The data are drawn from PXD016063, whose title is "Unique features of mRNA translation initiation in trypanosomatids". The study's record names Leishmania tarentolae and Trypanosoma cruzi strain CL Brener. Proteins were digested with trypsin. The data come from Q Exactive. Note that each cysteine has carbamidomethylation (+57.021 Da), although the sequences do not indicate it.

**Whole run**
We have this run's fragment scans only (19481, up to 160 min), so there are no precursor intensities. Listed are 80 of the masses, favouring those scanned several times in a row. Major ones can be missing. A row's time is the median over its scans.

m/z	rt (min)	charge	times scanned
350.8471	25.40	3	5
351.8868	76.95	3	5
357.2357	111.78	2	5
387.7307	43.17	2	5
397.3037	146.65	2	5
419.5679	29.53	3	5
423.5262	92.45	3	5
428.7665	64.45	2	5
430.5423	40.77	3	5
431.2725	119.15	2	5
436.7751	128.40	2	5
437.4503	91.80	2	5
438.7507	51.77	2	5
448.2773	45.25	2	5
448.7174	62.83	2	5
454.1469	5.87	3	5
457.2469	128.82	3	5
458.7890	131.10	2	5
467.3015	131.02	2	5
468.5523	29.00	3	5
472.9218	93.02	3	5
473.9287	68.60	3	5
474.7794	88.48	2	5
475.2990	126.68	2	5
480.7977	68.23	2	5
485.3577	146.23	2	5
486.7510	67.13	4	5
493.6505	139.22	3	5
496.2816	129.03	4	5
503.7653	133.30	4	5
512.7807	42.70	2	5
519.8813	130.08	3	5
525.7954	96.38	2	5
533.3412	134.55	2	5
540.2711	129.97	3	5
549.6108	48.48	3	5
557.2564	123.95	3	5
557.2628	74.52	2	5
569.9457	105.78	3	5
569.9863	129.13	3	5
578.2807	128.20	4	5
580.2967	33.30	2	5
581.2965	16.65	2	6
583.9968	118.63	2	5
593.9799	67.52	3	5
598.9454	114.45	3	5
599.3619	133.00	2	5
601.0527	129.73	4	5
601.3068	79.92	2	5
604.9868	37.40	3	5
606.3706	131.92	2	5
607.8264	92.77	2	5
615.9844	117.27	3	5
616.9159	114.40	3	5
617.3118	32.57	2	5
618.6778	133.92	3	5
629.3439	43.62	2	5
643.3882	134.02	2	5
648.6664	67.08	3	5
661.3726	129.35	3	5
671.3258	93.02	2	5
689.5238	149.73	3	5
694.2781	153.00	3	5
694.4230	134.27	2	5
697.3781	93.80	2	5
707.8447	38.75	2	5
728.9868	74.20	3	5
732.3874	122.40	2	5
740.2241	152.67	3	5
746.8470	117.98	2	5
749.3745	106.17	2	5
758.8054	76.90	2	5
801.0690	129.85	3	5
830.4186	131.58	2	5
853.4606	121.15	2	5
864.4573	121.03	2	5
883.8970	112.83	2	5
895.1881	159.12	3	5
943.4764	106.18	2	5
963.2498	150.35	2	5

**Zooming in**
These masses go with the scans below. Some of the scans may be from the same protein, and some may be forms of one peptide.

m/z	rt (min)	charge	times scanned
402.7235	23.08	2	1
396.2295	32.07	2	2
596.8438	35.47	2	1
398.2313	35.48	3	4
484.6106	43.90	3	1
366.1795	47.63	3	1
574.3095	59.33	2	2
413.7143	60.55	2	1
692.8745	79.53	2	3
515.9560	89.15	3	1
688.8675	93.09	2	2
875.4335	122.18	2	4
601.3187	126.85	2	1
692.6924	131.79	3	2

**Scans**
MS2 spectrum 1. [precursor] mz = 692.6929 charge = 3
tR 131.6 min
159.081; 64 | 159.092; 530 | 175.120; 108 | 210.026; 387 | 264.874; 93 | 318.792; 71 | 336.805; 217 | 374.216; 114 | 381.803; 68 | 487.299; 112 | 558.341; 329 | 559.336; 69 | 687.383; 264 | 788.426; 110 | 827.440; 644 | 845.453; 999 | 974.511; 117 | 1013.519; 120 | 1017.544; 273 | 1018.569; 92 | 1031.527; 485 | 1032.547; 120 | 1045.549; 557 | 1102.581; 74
Match: GLRLDTGNFAWGTEAIAQR, 99%
Ion assignments:
* 159.092 = imm(W)
* 175.120 = y1
* 374.216 = y3
* 487.299 = y4
* 558.341 = y5
* 687.383 = y6
* 788.426 = y7
* 827.440 = b8
* 845.453 = y8
* 974.511 = b9
* 1013.519 = y9-H2O
* 1031.527 = y9
* 1045.549 = b10
* 1102.581 = y10

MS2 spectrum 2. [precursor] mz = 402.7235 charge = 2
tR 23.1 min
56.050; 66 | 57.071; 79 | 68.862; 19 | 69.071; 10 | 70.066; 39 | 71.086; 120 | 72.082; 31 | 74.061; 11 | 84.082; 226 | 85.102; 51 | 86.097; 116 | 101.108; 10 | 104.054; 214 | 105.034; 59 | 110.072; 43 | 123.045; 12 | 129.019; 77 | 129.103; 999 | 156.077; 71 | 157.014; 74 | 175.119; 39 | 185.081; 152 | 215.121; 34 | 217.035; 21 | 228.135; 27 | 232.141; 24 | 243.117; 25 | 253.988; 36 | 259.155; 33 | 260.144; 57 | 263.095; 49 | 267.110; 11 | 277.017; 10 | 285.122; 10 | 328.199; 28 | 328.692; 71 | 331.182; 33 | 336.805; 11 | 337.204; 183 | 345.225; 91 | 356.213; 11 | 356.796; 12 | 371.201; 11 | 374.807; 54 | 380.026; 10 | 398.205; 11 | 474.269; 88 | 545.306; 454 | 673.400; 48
Match: MKAELGR, 99%
Ion assignments:
* 84.082 = imm(K-NH3)
* 86.097 = imm(L/I)
* 101.108 = imm(K)
* 104.054 = imm(M)
* 175.119 = y1
* 232.141 = y2
* 243.117 = b2-NH3
* 260.144 = b2
* 328.199 = y3-NH3
* 328.692 = y6-NH3++
* 331.182 = b3
* 337.204 = y6++
* 345.225 = y3
* 474.269 = y4
* 545.306 = y5
* 673.400 = y6

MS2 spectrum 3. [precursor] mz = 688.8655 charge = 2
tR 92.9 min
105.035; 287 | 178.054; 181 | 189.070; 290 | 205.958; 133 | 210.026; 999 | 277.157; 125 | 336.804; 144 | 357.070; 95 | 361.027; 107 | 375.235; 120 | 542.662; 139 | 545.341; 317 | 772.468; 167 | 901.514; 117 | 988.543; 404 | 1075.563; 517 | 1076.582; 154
Match: MGLSSENIAVVTR, 99%
Ion assignments:
* 189.070 = b2
* 375.235 = y3
* 545.341 = y5
* 772.468 = y7
* 901.514 = y8
* 988.543 = y9

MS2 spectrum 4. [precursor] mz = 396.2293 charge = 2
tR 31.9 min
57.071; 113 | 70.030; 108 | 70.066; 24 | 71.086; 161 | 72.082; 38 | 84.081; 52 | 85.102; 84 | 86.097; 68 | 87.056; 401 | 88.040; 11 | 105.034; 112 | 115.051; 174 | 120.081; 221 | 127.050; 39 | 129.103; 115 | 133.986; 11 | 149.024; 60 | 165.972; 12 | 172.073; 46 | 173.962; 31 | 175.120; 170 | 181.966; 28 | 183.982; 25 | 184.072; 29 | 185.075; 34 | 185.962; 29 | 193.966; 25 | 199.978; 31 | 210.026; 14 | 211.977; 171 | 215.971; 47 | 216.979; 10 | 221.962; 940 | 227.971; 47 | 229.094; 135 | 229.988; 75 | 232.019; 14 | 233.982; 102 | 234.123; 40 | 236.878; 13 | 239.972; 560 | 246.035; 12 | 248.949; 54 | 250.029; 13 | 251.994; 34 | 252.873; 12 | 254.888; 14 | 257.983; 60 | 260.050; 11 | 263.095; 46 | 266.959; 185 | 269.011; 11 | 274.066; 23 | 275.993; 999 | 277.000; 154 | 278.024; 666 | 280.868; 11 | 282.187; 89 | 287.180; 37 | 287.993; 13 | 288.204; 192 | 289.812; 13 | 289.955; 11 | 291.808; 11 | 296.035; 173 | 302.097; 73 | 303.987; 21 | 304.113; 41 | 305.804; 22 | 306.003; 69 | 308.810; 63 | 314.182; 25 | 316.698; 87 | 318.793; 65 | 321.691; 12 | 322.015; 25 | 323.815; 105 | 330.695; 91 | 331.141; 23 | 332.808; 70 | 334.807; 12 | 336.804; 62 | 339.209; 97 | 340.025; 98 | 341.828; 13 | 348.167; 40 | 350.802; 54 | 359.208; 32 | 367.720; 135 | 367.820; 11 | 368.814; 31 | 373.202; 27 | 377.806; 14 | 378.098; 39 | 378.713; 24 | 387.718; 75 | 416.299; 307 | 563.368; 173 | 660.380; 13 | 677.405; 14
Match: GGNFKLR, 90%; alternatively GGNFKIR, 10%
Leucine and isoleucine cannot be told apart here.
Ion assignments, assuming the first:
* 84.081 = imm(K-NH3)
* 86.097 = imm(L/I)
* 87.056 = a2
* 115.051 = b2
* 120.081 = imm(F)
* 175.120 = y1
* 229.094 = b3
* 282.187 = y4++
* 288.204 = y2
* 330.695 = y5-NH3++
* 339.209 = y5++
* 359.208 = y6-NH3++
* 367.720 = y6++
* 387.718 = precursor-NH3++
* 416.299 = y3
* 563.368 = y4
* 660.380 = y5-NH3
* 677.405 = y5

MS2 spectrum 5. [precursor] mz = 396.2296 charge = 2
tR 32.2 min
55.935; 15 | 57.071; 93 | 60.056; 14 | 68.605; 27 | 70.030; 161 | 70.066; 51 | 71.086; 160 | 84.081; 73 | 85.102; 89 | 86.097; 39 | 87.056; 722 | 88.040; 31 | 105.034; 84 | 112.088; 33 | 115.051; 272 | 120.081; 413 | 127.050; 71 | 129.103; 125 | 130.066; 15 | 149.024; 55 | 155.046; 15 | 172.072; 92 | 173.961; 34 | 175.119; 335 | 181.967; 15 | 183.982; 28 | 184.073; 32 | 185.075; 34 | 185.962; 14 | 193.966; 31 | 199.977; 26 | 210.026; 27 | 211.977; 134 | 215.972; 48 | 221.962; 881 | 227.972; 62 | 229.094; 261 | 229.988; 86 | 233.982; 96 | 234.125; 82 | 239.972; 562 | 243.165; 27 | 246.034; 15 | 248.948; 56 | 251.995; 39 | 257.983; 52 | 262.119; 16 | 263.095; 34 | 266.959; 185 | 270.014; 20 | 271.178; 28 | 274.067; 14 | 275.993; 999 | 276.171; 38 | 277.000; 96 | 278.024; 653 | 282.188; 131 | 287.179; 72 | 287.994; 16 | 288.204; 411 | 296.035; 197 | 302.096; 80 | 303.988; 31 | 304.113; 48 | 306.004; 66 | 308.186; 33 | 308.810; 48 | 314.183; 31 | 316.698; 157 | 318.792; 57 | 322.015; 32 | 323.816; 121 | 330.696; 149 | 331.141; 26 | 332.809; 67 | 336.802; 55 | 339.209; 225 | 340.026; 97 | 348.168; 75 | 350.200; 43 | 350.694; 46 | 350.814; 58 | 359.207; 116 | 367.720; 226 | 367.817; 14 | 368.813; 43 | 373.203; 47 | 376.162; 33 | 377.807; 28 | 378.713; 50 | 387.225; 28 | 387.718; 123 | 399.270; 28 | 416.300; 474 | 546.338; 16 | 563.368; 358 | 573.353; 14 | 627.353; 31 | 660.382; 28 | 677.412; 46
Same precursor as scan 4 and at about the same time. Shared peaks include that scan's y1, y2, y3, y4, y4++, y5, y5++ and y6++.
Match: GGNFKLR, 90%; alternatively GGNFKIR, 10%
Leucine and isoleucine cannot be told apart here.
Ion assignments, assuming the first:
* 84.081 = imm(K-NH3)
* 86.097 = imm(L/I)
* 87.056 = a2
* 112.088 = imm(R-NH3)
* 115.051 = b2
* 120.081 = imm(F)
* 175.119 = y1
* 229.094 = b3
* 271.178 = y2-NH3
* 282.188 = y4++
* 288.204 = y2
* 330.696 = y5-NH3++
* 339.209 = y5++
* 348.168 = a4
* 359.207 = y6-NH3++
* 367.720 = y6++
* 376.162 = b4
* 387.225 = precursor-H2O++
* 387.718 = precursor-NH3++
* 399.270 = y3-NH3
* 416.300 = y3
* 546.338 = y4-NH3
* 563.368 = y4
* 660.382 = y5-NH3
* 677.412 = y5

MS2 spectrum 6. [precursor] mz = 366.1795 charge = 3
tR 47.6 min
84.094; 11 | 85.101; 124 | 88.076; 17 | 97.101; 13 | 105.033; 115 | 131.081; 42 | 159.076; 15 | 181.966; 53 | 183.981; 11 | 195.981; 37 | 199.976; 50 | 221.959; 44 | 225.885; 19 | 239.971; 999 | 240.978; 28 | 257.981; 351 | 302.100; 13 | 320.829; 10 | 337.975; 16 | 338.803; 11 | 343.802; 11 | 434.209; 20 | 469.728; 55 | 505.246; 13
Match: SAAMEEFRR, 90%
Ion assignments:
* 131.081 = a2
* 159.076 = b2
* 434.209 = y6++
* 469.728 = y7++
* 505.246 = y8++

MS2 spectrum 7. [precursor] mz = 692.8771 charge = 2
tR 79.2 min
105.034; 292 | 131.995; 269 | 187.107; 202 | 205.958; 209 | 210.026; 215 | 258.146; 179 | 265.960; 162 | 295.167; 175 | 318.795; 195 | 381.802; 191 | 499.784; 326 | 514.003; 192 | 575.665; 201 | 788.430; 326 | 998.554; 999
Match: SVAEPIGTVEQVR, 90%
Ion assignments:
* 187.107 = b2
* 258.146 = b3
* 499.784 = y9++
* 788.430 = y7
* 998.554 = y9

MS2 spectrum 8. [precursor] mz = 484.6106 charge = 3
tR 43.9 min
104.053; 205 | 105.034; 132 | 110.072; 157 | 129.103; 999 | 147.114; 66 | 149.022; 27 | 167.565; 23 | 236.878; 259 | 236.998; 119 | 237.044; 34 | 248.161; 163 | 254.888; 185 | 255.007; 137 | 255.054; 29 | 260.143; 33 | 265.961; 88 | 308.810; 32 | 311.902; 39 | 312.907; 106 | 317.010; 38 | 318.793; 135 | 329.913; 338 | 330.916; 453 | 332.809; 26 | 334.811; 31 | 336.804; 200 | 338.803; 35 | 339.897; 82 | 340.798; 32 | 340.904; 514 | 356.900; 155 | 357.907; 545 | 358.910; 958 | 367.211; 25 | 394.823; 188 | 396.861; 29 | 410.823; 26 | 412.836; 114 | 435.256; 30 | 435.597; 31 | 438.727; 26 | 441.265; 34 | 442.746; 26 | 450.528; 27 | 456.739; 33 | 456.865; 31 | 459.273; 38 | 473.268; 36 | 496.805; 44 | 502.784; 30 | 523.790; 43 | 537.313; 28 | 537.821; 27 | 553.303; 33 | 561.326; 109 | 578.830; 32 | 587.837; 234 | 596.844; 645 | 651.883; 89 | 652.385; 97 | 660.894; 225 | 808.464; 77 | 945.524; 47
Match: MKAELGRLPAHTK, 99%
Ion assignments:
* 104.053 = imm(M)
* 110.072 = imm(H)
* 129.103 = y1-H2O
* 147.114 = y1
* 248.161 = y2
* 260.143 = b2
* 367.211 = y3-H2O
* 496.805 = y9++
* 561.326 = y10++
* 587.837 = y11-H2O++
* 596.844 = y11++
* 651.883 = y12-H2O++
* 652.385 = y12-NH3++
* 660.894 = y12++

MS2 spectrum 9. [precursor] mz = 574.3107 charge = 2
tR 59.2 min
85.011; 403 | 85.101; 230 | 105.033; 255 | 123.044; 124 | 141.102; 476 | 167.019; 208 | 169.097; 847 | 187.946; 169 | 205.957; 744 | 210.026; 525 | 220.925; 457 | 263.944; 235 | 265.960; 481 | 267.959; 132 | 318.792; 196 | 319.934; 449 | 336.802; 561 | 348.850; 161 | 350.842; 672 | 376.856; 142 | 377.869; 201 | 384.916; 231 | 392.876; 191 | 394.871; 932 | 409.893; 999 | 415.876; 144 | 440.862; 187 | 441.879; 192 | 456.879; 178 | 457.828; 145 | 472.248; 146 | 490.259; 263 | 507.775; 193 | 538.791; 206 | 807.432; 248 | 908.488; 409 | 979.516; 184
Match: APATGFIAANSK, 90%
Ion assignments:
* 141.102 = a2
* 169.097 = b2
* 472.248 = y5-H2O
* 490.259 = y5
* 538.791 = y11++
* 807.432 = y8
* 908.488 = y9
* 979.516 = y10

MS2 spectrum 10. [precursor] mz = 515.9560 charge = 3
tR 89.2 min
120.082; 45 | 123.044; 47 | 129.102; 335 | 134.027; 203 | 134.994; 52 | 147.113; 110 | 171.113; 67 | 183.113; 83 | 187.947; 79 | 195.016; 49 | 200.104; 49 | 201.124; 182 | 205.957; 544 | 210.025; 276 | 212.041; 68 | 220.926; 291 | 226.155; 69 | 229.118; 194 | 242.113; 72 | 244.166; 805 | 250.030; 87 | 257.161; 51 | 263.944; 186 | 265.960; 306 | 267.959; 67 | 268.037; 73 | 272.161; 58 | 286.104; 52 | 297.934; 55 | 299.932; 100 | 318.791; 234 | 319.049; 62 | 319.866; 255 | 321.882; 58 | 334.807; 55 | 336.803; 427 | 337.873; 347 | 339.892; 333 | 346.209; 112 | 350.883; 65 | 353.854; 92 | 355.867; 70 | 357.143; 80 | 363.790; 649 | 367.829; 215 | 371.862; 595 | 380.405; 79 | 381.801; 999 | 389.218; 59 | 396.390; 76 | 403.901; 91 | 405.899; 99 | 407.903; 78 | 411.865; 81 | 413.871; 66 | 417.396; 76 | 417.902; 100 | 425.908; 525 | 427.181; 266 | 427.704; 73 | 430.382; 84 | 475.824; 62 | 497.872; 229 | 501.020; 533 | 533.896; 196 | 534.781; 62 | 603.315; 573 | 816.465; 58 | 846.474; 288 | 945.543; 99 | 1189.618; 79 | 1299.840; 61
Match: IDTSAIVPYKVDPK, 80%; alternatively something unlisted, 20%
Ion assignments:
* 129.102 = y1-H2O
* 147.113 = y1
* 201.124 = a2
* 226.155 = y2-H2O
* 229.118 = b2
* 244.166 = y2
* 846.474 = y7
* 945.543 = y8

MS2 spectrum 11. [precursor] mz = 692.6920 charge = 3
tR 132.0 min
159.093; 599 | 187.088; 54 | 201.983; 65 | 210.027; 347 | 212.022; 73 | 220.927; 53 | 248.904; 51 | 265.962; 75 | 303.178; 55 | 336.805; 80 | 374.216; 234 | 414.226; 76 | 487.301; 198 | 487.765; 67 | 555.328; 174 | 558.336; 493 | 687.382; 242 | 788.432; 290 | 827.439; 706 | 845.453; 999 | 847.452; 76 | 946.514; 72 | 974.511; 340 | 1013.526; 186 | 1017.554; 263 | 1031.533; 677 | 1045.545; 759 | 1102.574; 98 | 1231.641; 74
The same precursor as scan 1 and at about the same time. Shared peaks include that scan's y3, y4, y5, y6, y7, y8, y9 and y10.
Match: GLRLDTGNFAWGTEAIAQR, 99%
Ion assignments:
* 159.093 = imm(W)
* 303.178 = y2
* 374.216 = y3
* 414.226 = b8++
* 487.301 = y4
* 487.765 = b9++
* 555.328 = b5
* 558.336 = y5
* 687.382 = y6
* 788.432 = y7
* 827.439 = b8
* 845.453 = y8
* 946.514 = a9
* 974.511 = b9
* 1013.526 = y9-H2O
* 1017.554 = a10
* 1031.533 = y9
* 1045.545 = b10
* 1102.574 = y10
* 1231.641 = b11

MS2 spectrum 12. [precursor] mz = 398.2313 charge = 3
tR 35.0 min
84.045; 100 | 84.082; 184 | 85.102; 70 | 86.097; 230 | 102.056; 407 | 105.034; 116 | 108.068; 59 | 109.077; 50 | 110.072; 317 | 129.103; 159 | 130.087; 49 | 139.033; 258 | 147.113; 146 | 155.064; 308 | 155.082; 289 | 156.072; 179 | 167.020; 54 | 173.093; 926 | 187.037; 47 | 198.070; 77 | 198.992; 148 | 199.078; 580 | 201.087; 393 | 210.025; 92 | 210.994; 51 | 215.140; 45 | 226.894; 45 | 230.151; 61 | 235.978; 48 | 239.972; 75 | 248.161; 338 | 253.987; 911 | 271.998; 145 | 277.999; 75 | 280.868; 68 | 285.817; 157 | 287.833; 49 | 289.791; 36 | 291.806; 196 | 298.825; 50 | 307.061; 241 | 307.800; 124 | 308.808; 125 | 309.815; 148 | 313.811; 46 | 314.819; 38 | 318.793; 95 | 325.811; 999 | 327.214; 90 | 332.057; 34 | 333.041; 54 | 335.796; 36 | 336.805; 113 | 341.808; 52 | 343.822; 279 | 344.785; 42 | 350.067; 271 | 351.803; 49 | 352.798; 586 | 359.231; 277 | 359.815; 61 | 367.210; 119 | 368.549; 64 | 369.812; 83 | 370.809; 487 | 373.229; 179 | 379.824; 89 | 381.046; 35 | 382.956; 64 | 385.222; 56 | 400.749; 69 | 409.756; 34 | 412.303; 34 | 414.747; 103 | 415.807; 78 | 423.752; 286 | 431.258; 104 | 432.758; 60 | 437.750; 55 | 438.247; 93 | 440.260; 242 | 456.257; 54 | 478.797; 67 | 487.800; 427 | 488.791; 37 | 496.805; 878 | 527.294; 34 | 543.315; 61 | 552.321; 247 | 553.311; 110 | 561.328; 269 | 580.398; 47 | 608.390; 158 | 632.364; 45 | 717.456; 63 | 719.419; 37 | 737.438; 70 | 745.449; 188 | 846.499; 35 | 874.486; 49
Against scan 8, the neutral mass is about 259.14 Da lighter. The peaks in common include that scan's y1, y2, y9++ and y10++.
Match: AELGRLPAHTK, 99%
Ion assignments:
* 84.045 = imm(E-H2O)
* 84.082 = imm(K-NH3)
* 86.097 = imm(L/I)
* 102.056 = imm(E)
* 110.072 = imm(H)
* 129.103 = y1-H2O
* 130.087 = y1-NH3
* 147.113 = y1
* 173.093 = a2
* 201.087 = b2
* 230.151 = y2-H2O
* 248.161 = y2
* 327.214 = internal LGR
* 367.210 = y3-H2O
* 385.222 = y3
* 431.258 = y8-H2O++
* 438.247 = y4-H2O
* 440.260 = y8++
* 456.257 = y4
* 487.800 = y9-H2O++
* 496.805 = y9++
* 527.294 = b5
* 552.321 = y10-H2O++
* 553.311 = y5
* 561.328 = y10++
* 719.419 = b7-H2O
* 737.438 = b7

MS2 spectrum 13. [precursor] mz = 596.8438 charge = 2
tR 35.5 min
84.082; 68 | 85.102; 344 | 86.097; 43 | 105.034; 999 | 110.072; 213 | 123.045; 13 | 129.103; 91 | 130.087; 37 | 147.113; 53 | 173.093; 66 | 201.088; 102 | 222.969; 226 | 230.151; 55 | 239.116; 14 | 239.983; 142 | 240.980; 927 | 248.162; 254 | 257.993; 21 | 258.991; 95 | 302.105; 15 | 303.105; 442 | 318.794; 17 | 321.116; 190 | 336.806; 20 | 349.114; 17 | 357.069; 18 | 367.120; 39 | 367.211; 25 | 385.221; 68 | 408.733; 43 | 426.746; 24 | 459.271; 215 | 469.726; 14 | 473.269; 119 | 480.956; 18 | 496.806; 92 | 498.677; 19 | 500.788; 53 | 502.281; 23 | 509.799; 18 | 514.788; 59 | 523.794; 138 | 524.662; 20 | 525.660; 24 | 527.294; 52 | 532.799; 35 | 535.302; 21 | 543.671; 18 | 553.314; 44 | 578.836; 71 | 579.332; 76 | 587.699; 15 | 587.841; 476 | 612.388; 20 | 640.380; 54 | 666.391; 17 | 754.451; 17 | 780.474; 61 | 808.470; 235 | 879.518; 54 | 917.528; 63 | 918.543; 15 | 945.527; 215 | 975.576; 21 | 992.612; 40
Same neutral mass as scan 12, in a different charge state and at about the same time. Recurring here: that scan's b2, b5, y1, y2, y3, y5 and y9++.
Match: AELGRLPAHTK, 99%
Ion assignments:
* 84.082 = imm(K-NH3)
* 86.097 = imm(L/I)
* 110.072 = imm(H)
* 129.103 = y1-H2O
* 130.087 = y1-NH3
* 147.113 = y1
* 173.093 = a2
* 201.088 = b2
* 230.151 = y2-H2O
* 248.162 = y2
* 367.211 = y3-H2O
* 385.221 = y3
* 473.269 = b9++
* 496.806 = y9++
* 514.788 = b10-H2O++
* 523.794 = b10++
* 527.294 = b5
* 535.302 = y5-H2O
* 553.314 = y5
* 587.841 = precursor-H2O++
* 612.388 = a6
* 640.380 = b6
* 666.391 = y6
* 780.474 = a8
* 808.470 = b8
* 879.518 = y8
* 945.527 = b9
* 975.576 = y9-NH3
* 992.612 = y9

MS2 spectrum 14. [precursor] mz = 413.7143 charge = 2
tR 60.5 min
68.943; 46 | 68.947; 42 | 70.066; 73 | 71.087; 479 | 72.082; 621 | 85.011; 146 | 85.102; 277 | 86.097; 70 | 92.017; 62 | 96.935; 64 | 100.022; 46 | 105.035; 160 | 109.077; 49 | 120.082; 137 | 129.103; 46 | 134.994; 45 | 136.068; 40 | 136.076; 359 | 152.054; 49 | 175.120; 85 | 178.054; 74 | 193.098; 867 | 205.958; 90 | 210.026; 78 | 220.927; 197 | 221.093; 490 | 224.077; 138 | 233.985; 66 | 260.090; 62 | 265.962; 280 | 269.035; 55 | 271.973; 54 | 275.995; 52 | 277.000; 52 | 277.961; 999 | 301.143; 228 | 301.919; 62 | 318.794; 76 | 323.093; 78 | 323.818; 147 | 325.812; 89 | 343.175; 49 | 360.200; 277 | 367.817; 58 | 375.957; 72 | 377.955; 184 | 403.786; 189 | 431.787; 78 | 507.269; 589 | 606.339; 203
Match: GYVFGQR, 90%
Ion assignments:
* 72.082 = imm(V)
* 120.082 = imm(F)
* 136.076 = imm(Y)
* 175.120 = y1
* 193.098 = a2
* 221.093 = b2
* 343.175 = y3-NH3
* 360.200 = y3
* 507.269 = y4
* 606.339 = y5

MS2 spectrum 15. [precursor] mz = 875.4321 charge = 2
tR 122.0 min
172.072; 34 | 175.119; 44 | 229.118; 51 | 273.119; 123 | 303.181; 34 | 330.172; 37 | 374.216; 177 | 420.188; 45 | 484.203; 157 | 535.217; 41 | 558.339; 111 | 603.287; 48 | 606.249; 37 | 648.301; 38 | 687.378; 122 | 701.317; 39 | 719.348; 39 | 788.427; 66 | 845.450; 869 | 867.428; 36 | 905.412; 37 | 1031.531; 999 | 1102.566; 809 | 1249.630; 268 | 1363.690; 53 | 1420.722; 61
Compared with scan 11, the neutral mass is about 326.20 Da lighter. The peaks in common include scan 11's y2, y3, y5, y6, y7, y8, y9 and y10. Moved by the same mass: scan 11's b5 to 229.118 (b2 here), b9 to 648.301 (b6 here), b10 to 719.348 (b7 here).
Match: LDTGNFAWGTEAIAQR, 99%
Ion assignments:
* 172.072 = internal GN
* 175.119 = y1
* 229.118 = b2
* 273.119 = internal TGN
* 303.181 = y2
* 330.172 = b3
* 374.216 = y3
* 420.188 = internal TGNF
* 484.203 = b5-NH3
* 558.339 = y5
* 648.301 = b6
* 687.378 = y6
* 701.317 = b7-H2O
* 719.348 = b7
* 788.427 = y7
* 845.450 = y8
* 905.412 = b8
* 1031.531 = y9
* 1102.566 = y10
* 1249.630 = y11
* 1363.690 = y12
* 1420.722 = y13

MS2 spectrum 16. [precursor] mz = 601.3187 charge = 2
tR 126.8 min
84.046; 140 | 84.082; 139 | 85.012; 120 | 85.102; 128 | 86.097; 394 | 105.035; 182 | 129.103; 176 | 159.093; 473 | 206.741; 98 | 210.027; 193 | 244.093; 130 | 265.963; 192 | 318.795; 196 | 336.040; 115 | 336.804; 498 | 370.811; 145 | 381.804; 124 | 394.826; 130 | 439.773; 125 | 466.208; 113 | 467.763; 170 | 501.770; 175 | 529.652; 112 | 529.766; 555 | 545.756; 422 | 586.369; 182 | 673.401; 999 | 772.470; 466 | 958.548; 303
Match: ENWVSLIQGR, 90%
Ion assignments:
* 84.046 = imm(E-H2O)
* 86.097 = imm(L/I)
* 159.093 = imm(W)
* 244.093 = b2
* 586.369 = y5
* 673.401 = y6
* 772.470 = y7
* 958.548 = y8

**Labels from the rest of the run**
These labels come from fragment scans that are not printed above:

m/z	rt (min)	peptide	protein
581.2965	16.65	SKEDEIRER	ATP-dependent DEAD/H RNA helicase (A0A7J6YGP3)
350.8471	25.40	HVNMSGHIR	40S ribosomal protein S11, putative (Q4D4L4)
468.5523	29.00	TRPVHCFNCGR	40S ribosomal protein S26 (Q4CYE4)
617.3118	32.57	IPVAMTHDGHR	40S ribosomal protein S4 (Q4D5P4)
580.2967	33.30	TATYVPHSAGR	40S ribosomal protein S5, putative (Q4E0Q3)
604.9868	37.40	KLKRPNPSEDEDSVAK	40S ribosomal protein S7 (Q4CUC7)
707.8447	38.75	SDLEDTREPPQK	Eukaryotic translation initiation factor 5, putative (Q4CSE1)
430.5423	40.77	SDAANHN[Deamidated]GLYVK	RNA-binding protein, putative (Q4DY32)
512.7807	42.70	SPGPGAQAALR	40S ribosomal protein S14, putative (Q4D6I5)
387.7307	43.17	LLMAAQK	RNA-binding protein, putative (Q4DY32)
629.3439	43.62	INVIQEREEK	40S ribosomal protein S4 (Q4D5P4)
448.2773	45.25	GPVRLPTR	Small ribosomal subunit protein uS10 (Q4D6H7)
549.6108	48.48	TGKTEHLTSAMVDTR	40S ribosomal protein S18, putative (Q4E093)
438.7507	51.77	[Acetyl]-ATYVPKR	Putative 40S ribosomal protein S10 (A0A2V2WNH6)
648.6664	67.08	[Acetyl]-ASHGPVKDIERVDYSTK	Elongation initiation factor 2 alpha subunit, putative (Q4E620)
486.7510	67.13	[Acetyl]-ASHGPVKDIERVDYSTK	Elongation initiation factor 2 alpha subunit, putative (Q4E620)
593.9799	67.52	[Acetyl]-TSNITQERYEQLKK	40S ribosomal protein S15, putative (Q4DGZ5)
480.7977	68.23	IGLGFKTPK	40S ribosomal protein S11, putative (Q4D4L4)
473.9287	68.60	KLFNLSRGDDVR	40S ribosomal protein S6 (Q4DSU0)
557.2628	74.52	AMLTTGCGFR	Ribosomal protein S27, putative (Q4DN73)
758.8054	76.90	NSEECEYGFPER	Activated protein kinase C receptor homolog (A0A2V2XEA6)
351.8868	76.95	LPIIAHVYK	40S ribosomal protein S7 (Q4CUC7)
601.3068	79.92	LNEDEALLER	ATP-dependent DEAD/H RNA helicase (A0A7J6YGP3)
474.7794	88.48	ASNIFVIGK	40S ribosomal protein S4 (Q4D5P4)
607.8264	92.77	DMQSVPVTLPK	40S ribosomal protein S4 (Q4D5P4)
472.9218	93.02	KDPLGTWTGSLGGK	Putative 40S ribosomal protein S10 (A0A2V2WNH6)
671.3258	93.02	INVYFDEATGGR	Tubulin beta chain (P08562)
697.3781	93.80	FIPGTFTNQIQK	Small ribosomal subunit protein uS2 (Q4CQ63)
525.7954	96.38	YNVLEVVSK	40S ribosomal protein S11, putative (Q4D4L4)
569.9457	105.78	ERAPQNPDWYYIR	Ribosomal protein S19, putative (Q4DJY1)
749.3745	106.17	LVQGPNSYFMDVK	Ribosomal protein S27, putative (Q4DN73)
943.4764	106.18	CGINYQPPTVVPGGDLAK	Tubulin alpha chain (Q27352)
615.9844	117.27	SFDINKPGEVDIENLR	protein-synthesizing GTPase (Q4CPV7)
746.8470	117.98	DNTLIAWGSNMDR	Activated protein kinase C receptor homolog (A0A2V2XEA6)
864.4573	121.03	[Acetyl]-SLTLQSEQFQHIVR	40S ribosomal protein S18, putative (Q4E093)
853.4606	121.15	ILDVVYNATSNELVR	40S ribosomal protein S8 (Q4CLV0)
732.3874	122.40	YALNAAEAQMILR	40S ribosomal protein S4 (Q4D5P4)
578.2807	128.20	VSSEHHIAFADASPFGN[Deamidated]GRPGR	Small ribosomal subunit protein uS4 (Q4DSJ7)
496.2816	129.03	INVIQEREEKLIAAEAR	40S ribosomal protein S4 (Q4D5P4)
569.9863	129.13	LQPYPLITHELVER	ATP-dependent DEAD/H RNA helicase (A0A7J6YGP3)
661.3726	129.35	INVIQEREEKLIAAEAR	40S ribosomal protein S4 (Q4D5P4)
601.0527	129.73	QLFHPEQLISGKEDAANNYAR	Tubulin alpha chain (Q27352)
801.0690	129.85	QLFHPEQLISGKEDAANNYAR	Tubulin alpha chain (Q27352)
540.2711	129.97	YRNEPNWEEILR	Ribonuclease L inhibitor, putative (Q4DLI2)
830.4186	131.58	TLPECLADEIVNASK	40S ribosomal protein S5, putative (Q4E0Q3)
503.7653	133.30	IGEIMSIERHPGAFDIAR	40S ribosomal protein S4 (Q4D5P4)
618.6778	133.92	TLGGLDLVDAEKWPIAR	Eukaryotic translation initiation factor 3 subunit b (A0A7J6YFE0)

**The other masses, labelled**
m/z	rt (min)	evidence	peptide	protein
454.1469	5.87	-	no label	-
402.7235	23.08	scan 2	MKAELGR	40S ribosomal protein S8 (Q4CLV0)
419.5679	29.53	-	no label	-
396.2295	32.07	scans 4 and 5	GGNFKLR	40S ribosomal protein S8 (Q4CLV0)
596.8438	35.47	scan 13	AELGRLPAHTK	40S ribosomal protein S8 (Q4CLV0)
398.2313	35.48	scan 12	AELGRLPAHTK	40S ribosomal protein S8 (Q4CLV0)
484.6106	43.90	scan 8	MKAELGRLPAHTK	40S ribosomal protein S8 (Q4CLV0)
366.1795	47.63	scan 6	SAAMEEFRR	Uncharacterized protein (Q4DVD2)
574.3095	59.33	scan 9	APATGFIAANSK	Uncharacterized protein (Q4DVD2)
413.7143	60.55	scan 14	GYVFGQR	Uncharacterized protein (Q4DVD2)
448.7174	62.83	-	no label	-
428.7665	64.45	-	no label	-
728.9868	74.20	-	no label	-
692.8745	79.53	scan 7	SVAEPIGTVEQVR	Uncharacterized protein (Q4DVD2)
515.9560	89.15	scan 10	IDTSAIVPYKVDPK (uncertain)	Uncharacterized protein (Q4DVD2), if the peptide is right
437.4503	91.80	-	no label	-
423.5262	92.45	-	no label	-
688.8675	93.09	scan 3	MGLSSENIAVVTR	Uncharacterized protein (Q4DVD2)
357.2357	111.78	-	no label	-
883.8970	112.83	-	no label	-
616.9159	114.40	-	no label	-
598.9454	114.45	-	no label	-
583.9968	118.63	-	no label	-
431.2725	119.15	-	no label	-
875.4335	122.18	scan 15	LDTGNFAWGTEAIAQR	40S ribosomal protein S8 (Q4CLV0)
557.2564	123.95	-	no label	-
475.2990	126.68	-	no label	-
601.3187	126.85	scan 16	ENWVSLIQGR	Uncharacterized protein (Q4DVD2)
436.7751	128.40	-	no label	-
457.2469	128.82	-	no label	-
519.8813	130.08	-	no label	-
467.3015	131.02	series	likely an ethoxylated polymer, in a series 44.026 Da apart in neutral mass	-
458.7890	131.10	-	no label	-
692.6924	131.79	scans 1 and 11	GLRLDTGNFAWGTEAIAQR	40S ribosomal protein S8 (Q4CLV0)
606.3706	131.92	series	likely an ethoxylated polymer, in a series 44.026 Da apart in neutral mass	-
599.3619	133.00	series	likely an ethoxylated polymer, in a series 44.026 Da apart in neutral mass	-
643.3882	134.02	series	likely an ethoxylated polymer, in a series 44.026 Da apart in neutral mass	-
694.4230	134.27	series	likely an ethoxylated polymer, in a series 44.026 Da apart in neutral mass	-
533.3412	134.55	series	likely an ethoxylated polymer, in a series 44.026 Da apart in neutral mass	-
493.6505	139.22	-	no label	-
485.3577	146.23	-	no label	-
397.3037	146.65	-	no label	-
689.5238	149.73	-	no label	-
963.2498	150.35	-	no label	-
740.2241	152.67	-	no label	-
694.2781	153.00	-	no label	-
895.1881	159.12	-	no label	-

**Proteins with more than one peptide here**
- Scans 1, 2, 4, 5, 8, 11, 12, 13 and 15: 6 peptides of 40S ribosomal protein S8 (Tc00.1047053511069.10, Q4CLV0, Trypanosoma cruzi). These scans cover residues 68-80 and 93-118 of its 264 residues.
- Scans 3, 6, 7, 9, 14 and 16: 6 peptides of Uncharacterized protein (Tc00.1047053511217.90, Q4DVD2, Trypanosoma cruzi). These scans cover residues 157-163, 830-842, 885-894, 1321-1333, 1562-1573 and 1679-1687 of its 1827 residues. Scan 10 may belong here too.